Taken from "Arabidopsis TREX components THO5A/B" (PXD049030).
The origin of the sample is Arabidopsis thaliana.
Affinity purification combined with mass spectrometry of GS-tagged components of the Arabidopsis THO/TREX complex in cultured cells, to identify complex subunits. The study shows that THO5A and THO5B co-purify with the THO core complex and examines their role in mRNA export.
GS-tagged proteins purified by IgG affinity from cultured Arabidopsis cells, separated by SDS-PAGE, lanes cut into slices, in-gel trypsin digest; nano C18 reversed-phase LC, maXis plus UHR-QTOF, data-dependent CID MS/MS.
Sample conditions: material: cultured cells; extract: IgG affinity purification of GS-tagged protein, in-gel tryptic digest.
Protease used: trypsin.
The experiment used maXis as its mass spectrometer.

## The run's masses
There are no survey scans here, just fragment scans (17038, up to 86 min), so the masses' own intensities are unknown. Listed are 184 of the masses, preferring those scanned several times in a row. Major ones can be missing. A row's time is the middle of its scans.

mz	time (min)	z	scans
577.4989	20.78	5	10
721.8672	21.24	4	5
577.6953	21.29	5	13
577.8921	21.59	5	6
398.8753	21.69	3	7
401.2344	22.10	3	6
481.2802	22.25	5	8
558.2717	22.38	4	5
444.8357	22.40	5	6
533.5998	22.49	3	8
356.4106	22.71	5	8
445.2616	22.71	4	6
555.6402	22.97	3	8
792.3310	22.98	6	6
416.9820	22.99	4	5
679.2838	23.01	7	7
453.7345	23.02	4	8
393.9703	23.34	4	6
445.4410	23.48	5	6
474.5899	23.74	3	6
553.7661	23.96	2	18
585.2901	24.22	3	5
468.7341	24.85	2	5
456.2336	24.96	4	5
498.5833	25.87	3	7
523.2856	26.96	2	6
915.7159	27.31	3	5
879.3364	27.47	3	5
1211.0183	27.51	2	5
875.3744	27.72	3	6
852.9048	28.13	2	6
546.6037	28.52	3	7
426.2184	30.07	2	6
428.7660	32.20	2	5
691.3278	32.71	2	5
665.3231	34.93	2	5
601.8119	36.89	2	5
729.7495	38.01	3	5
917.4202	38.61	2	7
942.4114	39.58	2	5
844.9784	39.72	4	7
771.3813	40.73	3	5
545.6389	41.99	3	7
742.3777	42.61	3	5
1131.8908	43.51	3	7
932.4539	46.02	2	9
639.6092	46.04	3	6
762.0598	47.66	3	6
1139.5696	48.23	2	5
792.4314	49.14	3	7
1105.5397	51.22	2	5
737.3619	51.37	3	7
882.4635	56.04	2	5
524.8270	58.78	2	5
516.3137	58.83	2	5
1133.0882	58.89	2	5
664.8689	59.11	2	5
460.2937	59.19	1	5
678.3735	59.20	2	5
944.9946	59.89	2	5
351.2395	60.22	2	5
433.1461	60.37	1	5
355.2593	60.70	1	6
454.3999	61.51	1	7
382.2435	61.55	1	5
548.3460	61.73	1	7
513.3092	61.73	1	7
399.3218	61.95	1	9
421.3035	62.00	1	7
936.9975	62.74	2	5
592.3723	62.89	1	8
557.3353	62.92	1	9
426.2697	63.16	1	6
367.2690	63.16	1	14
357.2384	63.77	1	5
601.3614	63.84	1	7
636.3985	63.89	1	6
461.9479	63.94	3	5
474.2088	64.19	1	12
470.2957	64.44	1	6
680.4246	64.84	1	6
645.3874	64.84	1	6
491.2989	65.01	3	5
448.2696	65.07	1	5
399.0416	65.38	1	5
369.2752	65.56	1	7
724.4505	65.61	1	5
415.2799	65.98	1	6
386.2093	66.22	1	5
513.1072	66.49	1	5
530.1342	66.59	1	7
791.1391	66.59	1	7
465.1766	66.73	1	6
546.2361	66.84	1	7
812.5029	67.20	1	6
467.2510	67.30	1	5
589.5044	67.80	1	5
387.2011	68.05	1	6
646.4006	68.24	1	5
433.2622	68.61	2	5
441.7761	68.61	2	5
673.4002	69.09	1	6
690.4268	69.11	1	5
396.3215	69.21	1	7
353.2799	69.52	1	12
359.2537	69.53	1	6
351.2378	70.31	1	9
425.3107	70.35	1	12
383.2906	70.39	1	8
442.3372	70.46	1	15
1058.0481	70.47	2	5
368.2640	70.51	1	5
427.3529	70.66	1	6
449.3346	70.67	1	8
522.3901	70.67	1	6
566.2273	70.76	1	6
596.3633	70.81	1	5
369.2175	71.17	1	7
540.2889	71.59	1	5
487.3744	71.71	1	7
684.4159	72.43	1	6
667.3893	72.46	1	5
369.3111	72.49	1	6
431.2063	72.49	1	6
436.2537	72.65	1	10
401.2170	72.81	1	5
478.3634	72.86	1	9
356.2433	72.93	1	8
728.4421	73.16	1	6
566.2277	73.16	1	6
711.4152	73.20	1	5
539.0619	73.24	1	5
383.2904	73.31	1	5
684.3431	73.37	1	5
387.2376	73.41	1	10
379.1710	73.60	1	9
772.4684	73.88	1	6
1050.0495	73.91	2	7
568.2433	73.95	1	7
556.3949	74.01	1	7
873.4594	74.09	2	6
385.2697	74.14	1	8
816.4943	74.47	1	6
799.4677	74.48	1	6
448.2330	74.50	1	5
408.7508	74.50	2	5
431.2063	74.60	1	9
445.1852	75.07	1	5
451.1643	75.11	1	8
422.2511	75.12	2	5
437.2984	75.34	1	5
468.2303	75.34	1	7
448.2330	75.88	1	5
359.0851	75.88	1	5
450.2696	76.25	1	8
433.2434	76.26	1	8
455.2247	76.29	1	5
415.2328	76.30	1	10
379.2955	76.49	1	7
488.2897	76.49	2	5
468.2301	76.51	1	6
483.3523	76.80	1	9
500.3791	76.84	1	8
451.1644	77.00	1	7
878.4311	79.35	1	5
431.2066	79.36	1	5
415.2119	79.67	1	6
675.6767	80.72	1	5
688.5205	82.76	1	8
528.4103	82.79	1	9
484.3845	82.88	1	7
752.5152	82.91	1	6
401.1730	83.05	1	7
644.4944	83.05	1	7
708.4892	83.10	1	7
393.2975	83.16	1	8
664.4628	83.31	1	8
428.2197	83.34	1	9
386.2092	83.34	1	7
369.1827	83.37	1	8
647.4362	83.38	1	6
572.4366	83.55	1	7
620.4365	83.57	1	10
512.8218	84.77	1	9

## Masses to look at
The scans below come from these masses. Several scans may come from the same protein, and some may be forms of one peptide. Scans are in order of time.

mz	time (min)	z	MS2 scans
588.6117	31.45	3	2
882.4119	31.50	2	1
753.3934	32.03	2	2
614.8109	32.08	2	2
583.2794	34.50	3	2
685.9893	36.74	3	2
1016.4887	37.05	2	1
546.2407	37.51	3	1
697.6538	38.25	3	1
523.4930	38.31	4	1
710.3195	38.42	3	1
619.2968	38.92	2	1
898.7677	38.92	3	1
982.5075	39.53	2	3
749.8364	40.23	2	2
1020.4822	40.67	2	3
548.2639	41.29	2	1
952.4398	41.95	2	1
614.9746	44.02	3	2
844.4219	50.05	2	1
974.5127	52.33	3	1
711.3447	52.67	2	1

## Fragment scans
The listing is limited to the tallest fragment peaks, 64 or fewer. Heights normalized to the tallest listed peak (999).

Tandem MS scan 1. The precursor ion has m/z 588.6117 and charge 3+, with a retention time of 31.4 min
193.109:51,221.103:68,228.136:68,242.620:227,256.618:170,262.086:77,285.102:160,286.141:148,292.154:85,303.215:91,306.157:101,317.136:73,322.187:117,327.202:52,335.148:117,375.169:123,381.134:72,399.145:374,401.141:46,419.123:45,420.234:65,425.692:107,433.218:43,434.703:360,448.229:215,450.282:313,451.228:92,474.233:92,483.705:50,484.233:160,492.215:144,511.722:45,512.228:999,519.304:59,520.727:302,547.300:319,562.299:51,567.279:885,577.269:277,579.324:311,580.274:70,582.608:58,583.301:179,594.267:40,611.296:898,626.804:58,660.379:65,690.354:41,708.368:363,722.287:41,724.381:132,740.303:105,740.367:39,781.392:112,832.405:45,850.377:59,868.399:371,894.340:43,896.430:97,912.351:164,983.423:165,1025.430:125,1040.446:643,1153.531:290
Annotation:
221.103  b2-CH4SO
228.136  internal-NL
256.618  b4^2
262.086  internal-M(ox)N
285.102  b2
286.141  internal-LGD
303.215  y2
327.202  internal-NLV
335.148  b3-CH4SO
375.169  internal-M(ox)NL
381.134  b3-H2O
399.145  b3
419.123  internal-C(cam)EE
433.218  internal-EFR
434.703  y6^2
448.229  b4-CH4SO
450.282  y3
483.705  y7-NH3^2
484.233  a4
492.215  y7^2
511.722  y8-H2O^2
512.228  b4
520.727  y8^2
547.300  b5-CH4SO
562.299  y4-NH3
567.279  precursor-CH4SO^3
577.269  y9^2
579.324  y4
582.608  precursor-H2O^3
583.301  a5
594.267  b5-NH3
611.296  b5
626.804  y10^2
660.379  b6-CH4SO
690.354  y5-H2O
708.368  y5
724.381  b6
740.367  y12^2
868.399  y6
896.430  b8
983.423  y7
1040.446  y8
1153.531  y9
Interpretation: HM(ox)NLVLGDC(cam)EEFRK, probable

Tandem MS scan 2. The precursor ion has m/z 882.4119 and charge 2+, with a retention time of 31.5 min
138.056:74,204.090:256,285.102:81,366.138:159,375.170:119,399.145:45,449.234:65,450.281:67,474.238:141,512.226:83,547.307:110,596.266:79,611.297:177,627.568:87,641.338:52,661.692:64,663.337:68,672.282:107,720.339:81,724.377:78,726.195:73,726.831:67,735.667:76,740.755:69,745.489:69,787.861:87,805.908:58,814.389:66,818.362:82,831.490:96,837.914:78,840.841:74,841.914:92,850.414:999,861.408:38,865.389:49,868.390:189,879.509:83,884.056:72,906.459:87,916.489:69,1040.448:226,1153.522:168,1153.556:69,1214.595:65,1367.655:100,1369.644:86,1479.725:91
The same neutral mass as scan 1, at another charge and at about the same time. Recurring here: that scan's b3, b4, b5, b6, y3, y6, y8 and y9.
Annotation:
285.102  b2
375.170  internal-M(ox)NL
399.145  b3
450.281  y3
474.238  internal-M(ox)NLV
512.226  b4
611.297  b5
724.377  b6
850.414  precursor-CH4SO^2
868.390  y6
1040.448  y8
1153.522  y9
1479.725  y12
Interpretation: HM(ox)NLVLGDC(cam)EEFRK, confident

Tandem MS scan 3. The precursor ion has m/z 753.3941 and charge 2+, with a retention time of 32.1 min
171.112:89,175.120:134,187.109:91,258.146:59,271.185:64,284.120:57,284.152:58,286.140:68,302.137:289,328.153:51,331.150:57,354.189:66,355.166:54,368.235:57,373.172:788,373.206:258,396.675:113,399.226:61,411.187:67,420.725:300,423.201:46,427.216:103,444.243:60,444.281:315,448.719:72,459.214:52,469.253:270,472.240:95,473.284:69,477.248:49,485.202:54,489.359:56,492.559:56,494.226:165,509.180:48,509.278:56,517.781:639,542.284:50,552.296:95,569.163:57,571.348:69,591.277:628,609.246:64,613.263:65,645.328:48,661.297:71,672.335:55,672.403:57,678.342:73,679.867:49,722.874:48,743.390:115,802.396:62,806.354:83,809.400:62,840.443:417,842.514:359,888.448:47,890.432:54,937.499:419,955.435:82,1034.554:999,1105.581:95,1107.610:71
Annotation:
171.112  internal-VA
187.109  b2
284.120  b3-H2O
286.140  internal-DVA
302.137  b3
373.172  internal-SDVA
420.725  y8^2
444.243  a5
444.281  y4
469.253  y9^2
472.240  b5
494.226  internal-PPPSD
517.781  y10^2
542.284  y5-NH3
591.277  internal-PPPPSD
743.390  y7
840.443  y8
937.499  y9
1034.554  y10
1105.581  y11
Interpretation: VSDVAPPPPSDPTVK, confident

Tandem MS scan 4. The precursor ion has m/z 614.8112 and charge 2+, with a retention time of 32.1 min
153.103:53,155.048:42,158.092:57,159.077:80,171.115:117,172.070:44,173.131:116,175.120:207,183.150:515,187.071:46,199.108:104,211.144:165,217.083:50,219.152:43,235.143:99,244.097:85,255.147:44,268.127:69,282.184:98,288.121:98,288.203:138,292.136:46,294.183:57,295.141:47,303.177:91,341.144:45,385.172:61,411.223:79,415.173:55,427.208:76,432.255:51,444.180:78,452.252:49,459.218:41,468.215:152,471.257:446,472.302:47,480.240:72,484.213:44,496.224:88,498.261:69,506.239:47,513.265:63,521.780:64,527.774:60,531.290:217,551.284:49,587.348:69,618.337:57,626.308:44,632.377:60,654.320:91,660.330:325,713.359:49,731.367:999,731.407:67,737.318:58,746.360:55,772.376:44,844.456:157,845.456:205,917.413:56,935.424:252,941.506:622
Annotation:
158.092  y1-NH3
159.077  a2
171.115  internal-TP-CO
175.120  y1
183.150  internal-PI-CO
187.071  b2
199.108  internal-TP
211.144  internal-PI
217.083  internal-DT
288.121  b3
288.203  y2
385.172  b4
411.223  internal-PIAE
471.257  y8^2
480.240  b5-H2O
498.261  b5
513.265  y9-NH3^2
521.780  y9^2
531.290  y4
551.284  b6-H2O
660.330  y5
713.359  y6-H2O
731.367  y6
844.456  y7
941.506  y8
Interpretation: ADTPIAENEIR, confident

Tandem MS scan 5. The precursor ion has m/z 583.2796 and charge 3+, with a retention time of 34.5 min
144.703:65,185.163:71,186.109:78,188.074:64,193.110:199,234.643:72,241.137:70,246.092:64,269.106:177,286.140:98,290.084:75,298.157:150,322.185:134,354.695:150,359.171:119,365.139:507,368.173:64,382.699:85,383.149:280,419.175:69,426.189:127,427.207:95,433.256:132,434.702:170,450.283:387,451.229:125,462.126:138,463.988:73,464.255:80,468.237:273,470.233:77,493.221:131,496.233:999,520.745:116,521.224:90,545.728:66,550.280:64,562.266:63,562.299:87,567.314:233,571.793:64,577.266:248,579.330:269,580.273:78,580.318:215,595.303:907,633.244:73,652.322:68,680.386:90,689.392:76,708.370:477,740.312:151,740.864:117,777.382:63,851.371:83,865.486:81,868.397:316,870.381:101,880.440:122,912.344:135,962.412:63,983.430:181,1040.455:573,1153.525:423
Against scan 2, this peptide measures about 15.99 Da lighter. Shared peaks include that scan's y3, y6 and y9. Shifted by that mass: scan 2's b2 to 269.106, b3 to 383.149, b4 to 496.233, b5 to 595.303.
Annotation:
246.092  internal-MN
269.106  b2
286.140  internal-LGD
298.157  b5^2
354.695  b6^2
365.139  b3-H2O
383.149  b3
426.189  y6-NH3^2
433.256  y3-NH3
434.702  y6^2
450.283  y3
462.126  internal-GDC(cam)E
468.237  a4
496.233  b4
520.745  b9^2
562.266  internal-EEFR
562.299  y4-NH3
577.266  y9^2
579.330  y4
595.303  b5
708.370  y5
851.371  y6-NH3
868.397  y6
880.440  b8
983.430  y7
1040.455  b9
1153.525  y9
Interpretation: HMNLVLGDC(cam)EEFRK, confident

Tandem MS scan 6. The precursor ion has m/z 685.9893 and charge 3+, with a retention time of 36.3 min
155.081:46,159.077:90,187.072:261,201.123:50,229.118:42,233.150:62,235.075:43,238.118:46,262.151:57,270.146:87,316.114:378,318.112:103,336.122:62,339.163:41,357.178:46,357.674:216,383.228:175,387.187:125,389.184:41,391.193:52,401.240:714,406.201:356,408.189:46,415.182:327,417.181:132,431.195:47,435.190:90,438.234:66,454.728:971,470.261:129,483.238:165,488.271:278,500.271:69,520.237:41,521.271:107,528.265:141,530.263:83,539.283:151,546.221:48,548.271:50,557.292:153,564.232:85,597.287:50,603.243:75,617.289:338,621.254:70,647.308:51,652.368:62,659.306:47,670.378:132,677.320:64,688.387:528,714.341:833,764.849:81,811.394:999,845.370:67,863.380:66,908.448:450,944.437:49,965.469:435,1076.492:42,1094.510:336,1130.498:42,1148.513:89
Annotation:
155.081  internal-GP
159.077  a2
187.072  b2
201.123  internal-IS
229.118  internal-EV
235.075  internal-SM(ox)
262.151  y2
316.114  b3
318.112  internal-SM(ox)T-H2O
336.122  internal-SM(ox)T
357.674  y6^2
387.187  a4
391.193  y3
406.201  y7^2
415.182  b4
435.190  internal-SM(ox)TV
454.728  y8^2
483.238  y9^2
500.271  a5
520.237  y4
528.265  b5
597.287  y11^2
617.289  y5
714.341  y6
764.849  y14^2
811.394  y7
845.370  b8-H2O
863.380  b8
908.448  y8
944.437  b9-H2O
965.469  y9
1076.492  y10-H2O
1094.510  y10
1130.498  b11-H2O
1148.513  b11
Interpretation: GEEVISM(ox)TVEGPPPPEESR, confident

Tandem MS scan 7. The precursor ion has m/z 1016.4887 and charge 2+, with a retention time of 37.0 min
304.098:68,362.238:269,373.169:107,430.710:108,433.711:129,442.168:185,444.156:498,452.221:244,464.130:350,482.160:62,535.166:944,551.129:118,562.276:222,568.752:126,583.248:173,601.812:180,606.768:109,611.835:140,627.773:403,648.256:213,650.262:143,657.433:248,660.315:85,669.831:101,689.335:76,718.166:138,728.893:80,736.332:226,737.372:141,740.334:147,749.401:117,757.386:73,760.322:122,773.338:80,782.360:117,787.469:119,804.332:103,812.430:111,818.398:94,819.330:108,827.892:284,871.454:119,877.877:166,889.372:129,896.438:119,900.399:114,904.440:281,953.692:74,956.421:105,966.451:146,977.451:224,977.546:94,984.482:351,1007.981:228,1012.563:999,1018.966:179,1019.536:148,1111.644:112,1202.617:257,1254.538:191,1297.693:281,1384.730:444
Annotation:
304.098  b2
362.238  y3
464.130  b3
535.166  b4
611.835  y11-H2O^2
648.256  b5
657.433  y6
749.401  y14^2
956.421  b9-CH4SO
1007.981  precursor-NH3^2
1012.563  y9
1111.644  y10
1297.693  y12
1384.730  y13
Interpretation: (ac)-M(ox)NC(cam)AISGEVPEEPVVSKK, confident

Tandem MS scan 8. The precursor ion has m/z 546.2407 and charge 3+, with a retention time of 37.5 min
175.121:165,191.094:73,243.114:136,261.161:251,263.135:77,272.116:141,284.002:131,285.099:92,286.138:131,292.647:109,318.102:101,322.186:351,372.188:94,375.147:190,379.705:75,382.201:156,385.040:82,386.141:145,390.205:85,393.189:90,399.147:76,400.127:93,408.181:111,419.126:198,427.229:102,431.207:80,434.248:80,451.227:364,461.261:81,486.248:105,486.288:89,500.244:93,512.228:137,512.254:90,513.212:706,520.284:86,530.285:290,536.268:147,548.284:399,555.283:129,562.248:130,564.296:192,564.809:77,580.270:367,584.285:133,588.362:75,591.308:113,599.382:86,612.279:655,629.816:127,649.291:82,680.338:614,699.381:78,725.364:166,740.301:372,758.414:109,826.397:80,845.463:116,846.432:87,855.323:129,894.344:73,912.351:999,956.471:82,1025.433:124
Annotation:
175.121  y1
285.099  b2
286.138  internal-LGD
322.186  y2
400.127  b3
451.227  y3
513.212  b4
548.284  b5-CH4SO
580.270  y4
584.285  a5
612.279  b5
725.364  b6
740.301  y5
855.323  y6
894.344  y7-H2O
912.351  y7
1025.433  y8
Interpretation: HM(ox)N(deam)LVLGDC(cam)EEFR, probable

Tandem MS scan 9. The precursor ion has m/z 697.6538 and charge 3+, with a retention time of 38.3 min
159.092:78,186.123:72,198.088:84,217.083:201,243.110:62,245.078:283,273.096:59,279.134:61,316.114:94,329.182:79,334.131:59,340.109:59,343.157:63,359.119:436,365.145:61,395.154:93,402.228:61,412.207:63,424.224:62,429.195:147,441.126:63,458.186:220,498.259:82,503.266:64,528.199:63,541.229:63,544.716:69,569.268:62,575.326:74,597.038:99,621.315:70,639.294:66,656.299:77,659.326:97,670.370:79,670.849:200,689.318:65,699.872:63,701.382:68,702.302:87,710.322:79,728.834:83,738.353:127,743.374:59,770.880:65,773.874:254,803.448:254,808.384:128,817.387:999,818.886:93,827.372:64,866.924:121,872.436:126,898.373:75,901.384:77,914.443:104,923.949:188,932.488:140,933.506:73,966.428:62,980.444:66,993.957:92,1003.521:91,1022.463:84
Annotation:
217.083  a2
245.078  b2
316.114  internal-AED
359.119  b3
402.228  y6^2
429.195  internal-AEDL
458.186  b4
528.199  b5-NH3
575.326  y4
738.353  y12^2
773.874  y13^2
803.448  y6
808.384  y14-H2O^2
817.387  y14^2
866.924  y15^2
923.949  y16^2
932.488  y7
1003.521  y8
Interpretation: DENVSAEDLDAELDKYHK, confident

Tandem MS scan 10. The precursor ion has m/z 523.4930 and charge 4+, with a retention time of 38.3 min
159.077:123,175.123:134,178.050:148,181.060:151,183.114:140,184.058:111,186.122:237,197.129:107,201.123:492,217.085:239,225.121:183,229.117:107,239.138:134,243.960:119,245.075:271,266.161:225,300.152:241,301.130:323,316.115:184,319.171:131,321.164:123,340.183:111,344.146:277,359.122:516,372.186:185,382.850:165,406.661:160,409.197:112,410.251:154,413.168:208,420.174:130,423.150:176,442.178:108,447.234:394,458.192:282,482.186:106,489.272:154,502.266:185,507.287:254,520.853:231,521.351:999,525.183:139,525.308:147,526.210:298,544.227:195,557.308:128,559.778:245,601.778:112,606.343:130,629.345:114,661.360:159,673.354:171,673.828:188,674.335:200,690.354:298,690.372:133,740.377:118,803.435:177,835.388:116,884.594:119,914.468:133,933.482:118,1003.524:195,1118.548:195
The same neutral mass as scan 9, at another charge and at about the same time. Recurring here: that scan's b2, b3, b4, y6 and y8.
Annotation:
217.085  a2
245.075  b2
266.161  y2-H2O
316.115  internal-AED
344.146  internal-DLD
359.122  b3
372.186  internal-NVSA
447.234  y3
458.192  b4
502.266  y8^2
559.778  y9^2
673.828  y11^2
674.335  y11^2 13C
690.354  y5
803.435  y6
914.468  y7-H2O
1003.524  y8
1118.548  y9
Interpretation: DENVSAEDLDAELDKYHK, confident

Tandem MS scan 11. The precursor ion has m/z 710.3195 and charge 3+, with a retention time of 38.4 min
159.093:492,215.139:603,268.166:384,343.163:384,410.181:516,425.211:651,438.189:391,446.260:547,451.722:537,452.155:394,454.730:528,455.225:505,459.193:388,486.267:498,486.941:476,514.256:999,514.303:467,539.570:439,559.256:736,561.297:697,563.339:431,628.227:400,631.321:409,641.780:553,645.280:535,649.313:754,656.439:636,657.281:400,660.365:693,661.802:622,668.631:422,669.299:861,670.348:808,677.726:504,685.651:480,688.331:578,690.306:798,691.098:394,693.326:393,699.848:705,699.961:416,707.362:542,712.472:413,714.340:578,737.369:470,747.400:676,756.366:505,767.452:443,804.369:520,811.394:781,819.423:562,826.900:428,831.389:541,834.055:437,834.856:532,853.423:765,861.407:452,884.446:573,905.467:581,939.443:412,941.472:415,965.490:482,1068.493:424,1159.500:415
Annotation: nothing assigned
Interpretation: none found

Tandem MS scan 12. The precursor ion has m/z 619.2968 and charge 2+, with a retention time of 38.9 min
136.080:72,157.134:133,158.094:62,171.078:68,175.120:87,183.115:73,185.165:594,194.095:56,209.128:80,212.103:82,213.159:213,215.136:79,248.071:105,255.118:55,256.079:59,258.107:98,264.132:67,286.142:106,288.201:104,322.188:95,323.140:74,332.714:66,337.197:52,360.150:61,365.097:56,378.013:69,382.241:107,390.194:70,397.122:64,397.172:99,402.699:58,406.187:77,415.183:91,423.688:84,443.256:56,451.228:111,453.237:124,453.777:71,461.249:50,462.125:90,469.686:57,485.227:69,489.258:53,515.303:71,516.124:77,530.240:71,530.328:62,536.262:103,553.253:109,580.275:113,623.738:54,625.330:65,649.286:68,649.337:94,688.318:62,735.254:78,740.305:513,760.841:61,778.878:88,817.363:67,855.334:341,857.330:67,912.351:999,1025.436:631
Relative to scan 8, this peptide measures about 399.12 Da lighter. Shared peaks include scan 8's y1, y2, y3, y4, y5, y6, y7 and y8. Shifted by that mass: that scan's b5 to 213.159 (b2 here).
Annotation:
158.094  y1-NH3
175.120  y1
185.165  a2
213.159  b2
286.142  internal-LGD
322.188  y2
451.228  y3
580.275  y4
740.305  y5
855.334  y6
912.351  y7
1025.436  y8
Interpretation: LVLGDC(cam)EEFR, confident

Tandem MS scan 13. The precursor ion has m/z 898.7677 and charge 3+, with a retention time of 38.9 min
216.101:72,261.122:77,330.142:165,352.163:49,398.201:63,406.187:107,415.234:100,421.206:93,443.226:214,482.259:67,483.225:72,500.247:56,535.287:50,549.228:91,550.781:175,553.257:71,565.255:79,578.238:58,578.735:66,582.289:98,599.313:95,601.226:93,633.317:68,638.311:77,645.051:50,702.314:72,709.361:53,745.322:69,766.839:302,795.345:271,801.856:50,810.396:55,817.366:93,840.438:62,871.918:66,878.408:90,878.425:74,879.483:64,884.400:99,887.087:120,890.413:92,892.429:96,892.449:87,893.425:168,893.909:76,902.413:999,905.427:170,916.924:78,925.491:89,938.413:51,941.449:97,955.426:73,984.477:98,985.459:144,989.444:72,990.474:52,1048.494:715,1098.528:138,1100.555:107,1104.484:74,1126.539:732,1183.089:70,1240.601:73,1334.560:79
Annotation:
216.101  b2
330.142  b3
421.206  y3-NH3
443.226  b4
483.225  b5-NH3
500.247  b5
582.289  b6-NH3
599.313  b6
709.361  b8-H2O
905.427  y15^2
984.477  y17^2
1048.494  y19^2
1126.539  y21^2
1183.089  y22^2
Interpretation: TNNLGVGASAPGEVKPEDDIYEQYK, probable

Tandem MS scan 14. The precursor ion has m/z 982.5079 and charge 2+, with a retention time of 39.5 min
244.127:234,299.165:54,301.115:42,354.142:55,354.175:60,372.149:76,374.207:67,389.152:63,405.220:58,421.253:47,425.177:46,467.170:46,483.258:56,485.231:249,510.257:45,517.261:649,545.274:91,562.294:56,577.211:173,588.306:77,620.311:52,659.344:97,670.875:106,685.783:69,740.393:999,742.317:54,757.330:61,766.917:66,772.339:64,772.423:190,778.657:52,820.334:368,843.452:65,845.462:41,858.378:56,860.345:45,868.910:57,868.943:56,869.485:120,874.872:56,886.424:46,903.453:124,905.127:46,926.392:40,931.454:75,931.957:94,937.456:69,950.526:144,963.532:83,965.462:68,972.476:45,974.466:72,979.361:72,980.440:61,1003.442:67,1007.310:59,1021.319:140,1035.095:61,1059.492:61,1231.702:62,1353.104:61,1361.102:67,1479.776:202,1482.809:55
Annotation:
354.142  internal-NEQ-H2O
372.149  internal-NEQ
483.258  internal-PSNAL
485.231  b4
517.261  y5
588.306  y6
659.344  y7
740.393  y16^2
772.423  y8
843.452  y9
868.943  y18^2
937.456  b9
1479.776  y16
Interpretation: INEQPGPSNALALAAPEGSK, probable

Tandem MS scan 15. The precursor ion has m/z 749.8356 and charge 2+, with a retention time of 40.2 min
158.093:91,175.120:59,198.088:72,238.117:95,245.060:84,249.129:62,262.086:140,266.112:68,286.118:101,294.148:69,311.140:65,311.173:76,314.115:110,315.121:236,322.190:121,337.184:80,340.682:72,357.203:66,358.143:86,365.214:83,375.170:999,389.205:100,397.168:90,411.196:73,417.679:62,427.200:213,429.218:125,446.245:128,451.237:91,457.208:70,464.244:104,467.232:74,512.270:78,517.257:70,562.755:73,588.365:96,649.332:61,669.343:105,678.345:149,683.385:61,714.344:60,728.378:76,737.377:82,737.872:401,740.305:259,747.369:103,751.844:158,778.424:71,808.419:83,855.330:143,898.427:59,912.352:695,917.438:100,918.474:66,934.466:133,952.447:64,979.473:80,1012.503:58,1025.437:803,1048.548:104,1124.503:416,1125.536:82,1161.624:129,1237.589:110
Compared with scan 8, this peptide measures about 138.04 Da lighter. The peaks in common include scan 8's y1, y2, y5, y6, y7 and y8. Moved by the same mass: scan 8's b3 to 262.086 (b2 here), b4 to 375.170 (b3 here).
Annotation:
158.093  y1-NH3
175.120  y1
198.088  b2-CH4SO
245.060  b2-NH3
262.086  b2
311.173  b3-CH4SO
322.190  y2
358.143  b3-NH3
375.170  b3
457.208  b4-NH3
562.755  y9^2
740.305  y5
855.330  y6
912.352  y7
1025.437  y8
1124.503  y9
1237.589  y10
Interpretation: M(ox)NLVLGDC(cam)EEFR, confident

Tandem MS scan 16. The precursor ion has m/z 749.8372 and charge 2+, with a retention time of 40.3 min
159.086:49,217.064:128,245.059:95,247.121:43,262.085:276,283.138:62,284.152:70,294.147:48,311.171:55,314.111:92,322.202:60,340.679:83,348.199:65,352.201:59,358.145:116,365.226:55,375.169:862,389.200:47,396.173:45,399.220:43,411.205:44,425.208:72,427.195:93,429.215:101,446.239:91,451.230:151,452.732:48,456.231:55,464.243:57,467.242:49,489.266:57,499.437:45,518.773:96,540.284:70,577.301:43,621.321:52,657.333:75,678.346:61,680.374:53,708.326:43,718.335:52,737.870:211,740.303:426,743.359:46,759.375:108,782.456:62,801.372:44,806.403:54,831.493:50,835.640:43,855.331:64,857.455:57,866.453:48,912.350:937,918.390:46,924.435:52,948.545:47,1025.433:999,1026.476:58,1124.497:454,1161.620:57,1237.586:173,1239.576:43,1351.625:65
The same precursor as scan 15 and at about the same time. The peaks in common include that scan's b2, b3, y5, y6, y7, y8, y9 and y10.
Annotation:
245.059  b2-NH3
262.085  b2
311.171  b3-CH4SO
358.145  b3-NH3
375.169  b3
451.230  y3
456.231  b4-H2O
740.303  y5
759.375  b7
855.331  y6
912.350  y7
1025.433  y8
1124.497  y9
1237.586  y10
1351.625  y11
Interpretation: M(ox)NLVLGDC(cam)EEFR, confident

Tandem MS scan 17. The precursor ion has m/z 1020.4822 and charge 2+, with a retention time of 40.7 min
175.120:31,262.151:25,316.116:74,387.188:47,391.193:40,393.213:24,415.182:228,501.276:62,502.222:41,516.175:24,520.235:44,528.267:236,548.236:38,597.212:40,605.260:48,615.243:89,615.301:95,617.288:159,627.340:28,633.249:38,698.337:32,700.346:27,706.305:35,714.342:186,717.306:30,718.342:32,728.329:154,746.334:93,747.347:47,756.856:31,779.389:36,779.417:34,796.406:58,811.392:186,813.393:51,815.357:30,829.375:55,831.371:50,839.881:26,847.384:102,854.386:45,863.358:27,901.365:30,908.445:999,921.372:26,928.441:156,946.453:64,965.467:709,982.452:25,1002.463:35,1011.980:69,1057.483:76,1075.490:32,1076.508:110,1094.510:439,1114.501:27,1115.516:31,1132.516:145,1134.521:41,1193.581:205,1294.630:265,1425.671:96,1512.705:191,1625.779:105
Compared with scan 6, the neutral mass is about 16.00 Da lighter. The peaks in common include that scan's y3, y4, y5, y6, y7, y8, y9 and y10. Moved by the same mass, divided by the ion's charge: scan 6's b8 to 847.384, b11 to 1132.516, y14^2 to 756.856.
Annotation:
175.120  y1
262.151  y2
316.116  b3
387.188  a4
391.193  y3
415.182  b4
502.222  y4-H2O
520.235  y4
528.267  b5
615.301  b6
617.288  y5
714.342  y6
718.342  a7
728.329  b7-H2O
746.334  b7
756.856  y14^2
811.392  y7
813.393  y15^2
829.375  b8-H2O
847.384  b8
908.445  y8
928.441  b9-H2O
946.453  b9
965.467  y9
1011.980  precursor-NH3^2
1057.483  b10-H2O
1075.490  b10
1076.508  y10-H2O
1094.510  y10
1114.501  b11-H2O
1132.516  b11
1193.581  y11
1294.630  y12
1425.671  y13
1512.705  y14
1625.779  y15
Interpretation: GEEVISMTVEGPPPPEESR, confident

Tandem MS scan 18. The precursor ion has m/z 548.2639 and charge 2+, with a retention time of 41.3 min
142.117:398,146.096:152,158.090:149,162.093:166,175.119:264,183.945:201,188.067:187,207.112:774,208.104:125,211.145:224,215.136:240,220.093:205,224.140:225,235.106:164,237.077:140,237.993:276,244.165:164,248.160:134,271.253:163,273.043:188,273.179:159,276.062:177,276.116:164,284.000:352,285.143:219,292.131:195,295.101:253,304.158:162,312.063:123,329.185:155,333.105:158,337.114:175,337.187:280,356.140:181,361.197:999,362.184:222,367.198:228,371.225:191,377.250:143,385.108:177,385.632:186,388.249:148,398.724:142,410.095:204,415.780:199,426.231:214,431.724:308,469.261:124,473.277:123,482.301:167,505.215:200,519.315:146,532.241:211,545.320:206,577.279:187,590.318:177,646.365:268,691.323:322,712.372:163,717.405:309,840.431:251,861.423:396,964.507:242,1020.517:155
Annotation:
158.090  y1-NH3
175.119  y1
207.112  a2
235.106  b2
292.131  b3
329.185  internal-LNT
361.197  y2
577.279  y4
691.323  y5
861.423  y7
Interpretation: SFGLNTDWR, confident

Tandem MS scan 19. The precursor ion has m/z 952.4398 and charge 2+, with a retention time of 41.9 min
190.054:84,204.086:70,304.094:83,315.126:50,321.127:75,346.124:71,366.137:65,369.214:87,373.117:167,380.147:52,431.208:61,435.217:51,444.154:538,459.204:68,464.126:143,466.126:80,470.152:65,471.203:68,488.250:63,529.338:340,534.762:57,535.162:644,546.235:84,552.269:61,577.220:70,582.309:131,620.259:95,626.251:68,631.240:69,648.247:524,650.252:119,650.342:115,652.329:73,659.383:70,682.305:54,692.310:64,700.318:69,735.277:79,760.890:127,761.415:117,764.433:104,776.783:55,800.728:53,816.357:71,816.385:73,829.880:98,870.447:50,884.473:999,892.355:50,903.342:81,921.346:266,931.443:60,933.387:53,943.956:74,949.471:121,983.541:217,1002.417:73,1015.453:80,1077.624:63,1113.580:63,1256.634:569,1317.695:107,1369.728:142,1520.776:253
Against scan 7, the neutral mass is about 128.10 Da lighter. Shared peaks include that scan's b2, b3, b4 and b5. Moved by the same mass: scan 7's y6 to 529.338 (y5 here), y9 to 884.473 (y8 here), y10 to 983.541 (y9 here), y13 to 1256.634 (y12 here).
Annotation:
190.054  b1
304.094  b2
459.204  internal-NC(cam)AI
464.126  b3
529.338  y5
535.162  b4
552.269  internal-PEEPV
648.247  b5
735.277  b6
884.473  y8
903.342  b8-H2O
921.346  b8
983.541  y9
1256.634  y12
1369.728  y13
Interpretation: (ac)-M(ox)NC(cam)AISGEVPEEPVVSK, confident

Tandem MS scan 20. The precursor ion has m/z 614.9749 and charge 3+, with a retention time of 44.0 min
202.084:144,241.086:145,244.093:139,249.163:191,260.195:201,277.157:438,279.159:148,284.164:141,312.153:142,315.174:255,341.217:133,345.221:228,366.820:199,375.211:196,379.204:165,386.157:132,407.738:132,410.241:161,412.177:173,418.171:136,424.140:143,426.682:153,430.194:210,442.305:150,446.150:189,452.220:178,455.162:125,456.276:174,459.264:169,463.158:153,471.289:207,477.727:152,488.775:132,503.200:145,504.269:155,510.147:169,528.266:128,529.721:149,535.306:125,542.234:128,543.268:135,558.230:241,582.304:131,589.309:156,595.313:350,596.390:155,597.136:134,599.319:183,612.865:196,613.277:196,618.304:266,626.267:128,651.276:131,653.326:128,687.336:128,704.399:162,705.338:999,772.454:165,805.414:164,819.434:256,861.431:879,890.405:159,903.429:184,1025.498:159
Annotation:
249.163  a2
260.195  y2
277.157  b2
430.194  internal-SNLD
446.150  internal-SNED
459.264  b4-H2O
504.269  y4
618.304  y5
687.336  y6-H2O
704.399  b6
705.338  y6
819.434  b7
861.431  y8
Interpretation: LYISNLDYGVSNEDIK, confident

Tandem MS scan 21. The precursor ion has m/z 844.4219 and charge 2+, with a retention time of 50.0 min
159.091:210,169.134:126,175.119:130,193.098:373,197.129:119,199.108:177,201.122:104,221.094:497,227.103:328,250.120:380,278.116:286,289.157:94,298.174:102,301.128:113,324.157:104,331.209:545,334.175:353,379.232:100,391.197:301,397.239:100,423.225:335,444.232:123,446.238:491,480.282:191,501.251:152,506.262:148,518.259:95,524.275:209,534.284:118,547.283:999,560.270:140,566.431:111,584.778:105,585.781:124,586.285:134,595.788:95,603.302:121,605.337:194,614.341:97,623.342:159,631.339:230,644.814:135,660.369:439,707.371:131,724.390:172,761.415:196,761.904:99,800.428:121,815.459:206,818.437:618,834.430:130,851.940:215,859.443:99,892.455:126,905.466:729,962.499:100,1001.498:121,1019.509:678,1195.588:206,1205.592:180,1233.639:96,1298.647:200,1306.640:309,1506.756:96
Annotation:
250.120  a2
278.116  b2
391.197  b3
518.259  y4
631.339  y5
815.459  y7
962.499  y8
1298.647  b11
Interpretation: NYITYAM(ox)ALLQENK, probable

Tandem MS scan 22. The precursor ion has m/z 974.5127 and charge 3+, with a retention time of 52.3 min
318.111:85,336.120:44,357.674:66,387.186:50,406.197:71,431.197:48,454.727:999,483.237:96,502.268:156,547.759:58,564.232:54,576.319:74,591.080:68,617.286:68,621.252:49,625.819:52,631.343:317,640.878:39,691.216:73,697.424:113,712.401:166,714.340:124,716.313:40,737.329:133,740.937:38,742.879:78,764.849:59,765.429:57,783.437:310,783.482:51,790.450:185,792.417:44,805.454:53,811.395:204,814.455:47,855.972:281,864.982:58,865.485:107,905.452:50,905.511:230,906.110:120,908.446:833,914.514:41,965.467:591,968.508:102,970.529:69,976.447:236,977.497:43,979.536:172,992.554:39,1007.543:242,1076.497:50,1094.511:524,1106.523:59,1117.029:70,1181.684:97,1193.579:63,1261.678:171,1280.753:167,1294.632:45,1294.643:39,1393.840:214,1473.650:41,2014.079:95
Compared with scan 6, this peptide measures about 865.57 Da heavier. Shared peaks include that scan's y7, y7^2, y8, y8^2, y9, y9^2, y10 and y14^2. Moved by the same mass: that scan's b3 to 1181.684 (b11 here), b4 to 1280.753 (b12 here), b5 to 1393.840 (b13 here), b11 to 2014.079 (b19 here).
Annotation:
318.111  internal-SM(ox)T-H2O
336.120  internal-SM(ox)T
357.674  y6^2
387.186  internal-TVEG
406.197  y7^2
454.727  y8^2
483.237  y9^2
547.759  y10^2
617.286  y5
640.878  b12^2
697.424  b13^2
714.340  y6
740.937  b14^2
764.849  y14^2
805.454  b15-H2O^2
811.395  y7
814.455  b15^2
855.972  b16-H2O^2
864.982  b16^2
865.485  b16^2 13C
905.511  b17-H2O^2
908.446  y8
914.514  b17^2
965.467  y9
968.508  precursor-H2O^3
970.529  b18-NH3^2
1007.543  b19^2
1076.497  y10-H2O
1094.511  y10
1106.523  y20^2
1181.684  b11
1193.579  y11
1280.753  b12
1294.632  y12
1393.840  b13
2014.079  b19
Interpretation: TLGLVLLRGEEVISM(ox)TVEGPPPPEESR, confident

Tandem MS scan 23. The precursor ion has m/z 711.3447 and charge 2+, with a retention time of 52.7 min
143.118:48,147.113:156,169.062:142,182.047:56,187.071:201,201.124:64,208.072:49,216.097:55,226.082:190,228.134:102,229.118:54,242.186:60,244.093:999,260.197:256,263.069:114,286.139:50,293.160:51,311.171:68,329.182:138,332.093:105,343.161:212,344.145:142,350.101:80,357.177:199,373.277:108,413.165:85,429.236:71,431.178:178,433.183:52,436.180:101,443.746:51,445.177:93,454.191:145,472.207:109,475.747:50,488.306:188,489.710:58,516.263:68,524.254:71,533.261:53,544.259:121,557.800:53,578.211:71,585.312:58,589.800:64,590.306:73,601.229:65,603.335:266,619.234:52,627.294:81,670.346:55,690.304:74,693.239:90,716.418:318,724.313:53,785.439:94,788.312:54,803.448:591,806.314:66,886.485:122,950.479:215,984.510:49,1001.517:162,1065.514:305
Annotation:
147.113  y1
169.062  b2-H2O
187.071  b2
201.124  internal-SL
216.097  a3
226.082  b3-H2O
228.134  internal-GGL
229.118  internal-LD
242.186  y2-H2O
244.093  b3
260.197  y2
263.069  internal-DM(ox)
286.139  internal-GLD
329.182  a4
332.093  internal-DM(ox)S-H2O
343.161  internal-GGLD
344.145  internal-LDD
350.101  internal-DM(ox)S
357.177  b4
373.277  y3
431.178  internal-SLDD
443.746  y8-CH4SO^2
454.191  b5-H2O
472.207  b5
475.747  y8^2
488.306  y4
524.254  y9-H2O^2
533.261  y9^2
557.800  y10-CH4SO^2
589.800  y10^2
590.306  y10^2 13C
601.229  b6-H2O
603.335  y5
619.234  b6
716.418  y6
785.439  y7-H2O
803.448  y7
886.485  y8-CH4SO
950.479  y8
1001.517  y9-CH4SO
1065.514  y9
Interpretation: (ac)-SGGLDM(ox)SLDDIIK, confident

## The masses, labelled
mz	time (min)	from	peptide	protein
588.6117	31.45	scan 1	HM(ox)NLVLGDC(cam)EEFRK	Small nuclear ribonucleoprotein-associated protein (A0A384KCA8)
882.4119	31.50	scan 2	HM(ox)NLVLGDC(cam)EEFRK	Small nuclear ribonucleoprotein-associated protein (A0A384KCA8)
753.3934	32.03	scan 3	VSDVAPPPPSDPTVK	At3g52120
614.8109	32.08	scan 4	ADTPIAENEIR	DNA/RNA-binding protein Alba-like domain-containing protein (A0A654EDD5)
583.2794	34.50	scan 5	HMNLVLGDC(cam)EEFRK	Small nuclear ribonucleoprotein-associated protein (A0A384KCA8)
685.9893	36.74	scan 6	GEEVISM(ox)TVEGPPPPEESR	Small nuclear ribonucleoprotein-associated protein (A0A384KCA8)
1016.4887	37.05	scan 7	(ac)-M(ox)NC(cam)AISGEVPEEPVVSKK	PRP19A
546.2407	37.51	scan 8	HM(ox)N(deam)LVLGDC(cam)EEFR	Small nuclear ribonucleoprotein-associated protein (A0A384KCA8)
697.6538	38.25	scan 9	DENVSAEDLDAELDKYHK	ALY2
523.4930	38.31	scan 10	DENVSAEDLDAELDKYHK	ALY2
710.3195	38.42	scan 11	unknown	-
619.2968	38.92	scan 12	LVLGDC(cam)EEFR	Small nuclear ribonucleoprotein-associated protein (A0A384KCA8)
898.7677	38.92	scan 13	TNNLGVGASAPGEVKPEDDIYEQYK	At3g52120
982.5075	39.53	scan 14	INEQPGPSNALALAAPEGSK	a variant or close relative of PRL1
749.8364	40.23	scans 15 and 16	M(ox)NLVLGDC(cam)EEFR	Small nuclear ribonucleoprotein-associated protein (A0A384KCA8)
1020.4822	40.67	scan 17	GEEVISMTVEGPPPPEESR	Small nuclear ribonucleoprotein-associated protein (A0A384KCA8)
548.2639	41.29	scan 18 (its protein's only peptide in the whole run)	SFGLNTDWR	F14M2.10 (rests on one peptide)
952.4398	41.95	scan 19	(ac)-M(ox)NC(cam)AISGEVPEEPVVSK	PRP19A
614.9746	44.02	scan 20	LYISNLDYGVSNEDIK	ALY2
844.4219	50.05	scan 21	NYITYAM(ox)ALLQENK	DNA/RNA-binding protein Alba-like domain-containing protein (A0A654EDD5)
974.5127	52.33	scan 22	TLGLVLLRGEEVISM(ox)TVEGPPPPEESR	Small nuclear ribonucleoprotein-associated protein (A0A384KCA8)
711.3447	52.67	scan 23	(ac)-SGGLDM(ox)SLDDIIK	ALY2

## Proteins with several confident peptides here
- Scans 1, 2, 5, 6, 8, 12, 15, 16, 17 and 22: 6 peptides of Small nuclear ribonucleoprotein-associated protein (At4g20440, A0A384KCA8). These scans cover residues 37-50 and 68-94 of its 257 residues.
- Scans 3 and 13: 2 peptides of SURP and G-patch domain-containing protein 1-like protein (At3g52120, Q94C11). These scans cover residues 126-140 and 397-421 of its 443 residues.
- Scans 4 and 21: 2 peptides of DNA/RNA-binding protein Alba-like domain-containing protein (AN1_LOCUS2157, A0A654EDD5). These scans cover residues 12-22 and 31-44 of its 317 residues.
- Scans 7 and 19: 2 peptides of Pre-mRNA-processing factor 19 homolog 1 (PRP19A, Q94BR4). These scans cover residues 1-18 of its 523 residues.
- Scans 9, 10, 20 and 23: 3 peptides of THO complex subunit 4B (ALY2, Q8L719). These scans cover residues 2-14, 110-125 and 269-286 of its 292 residues.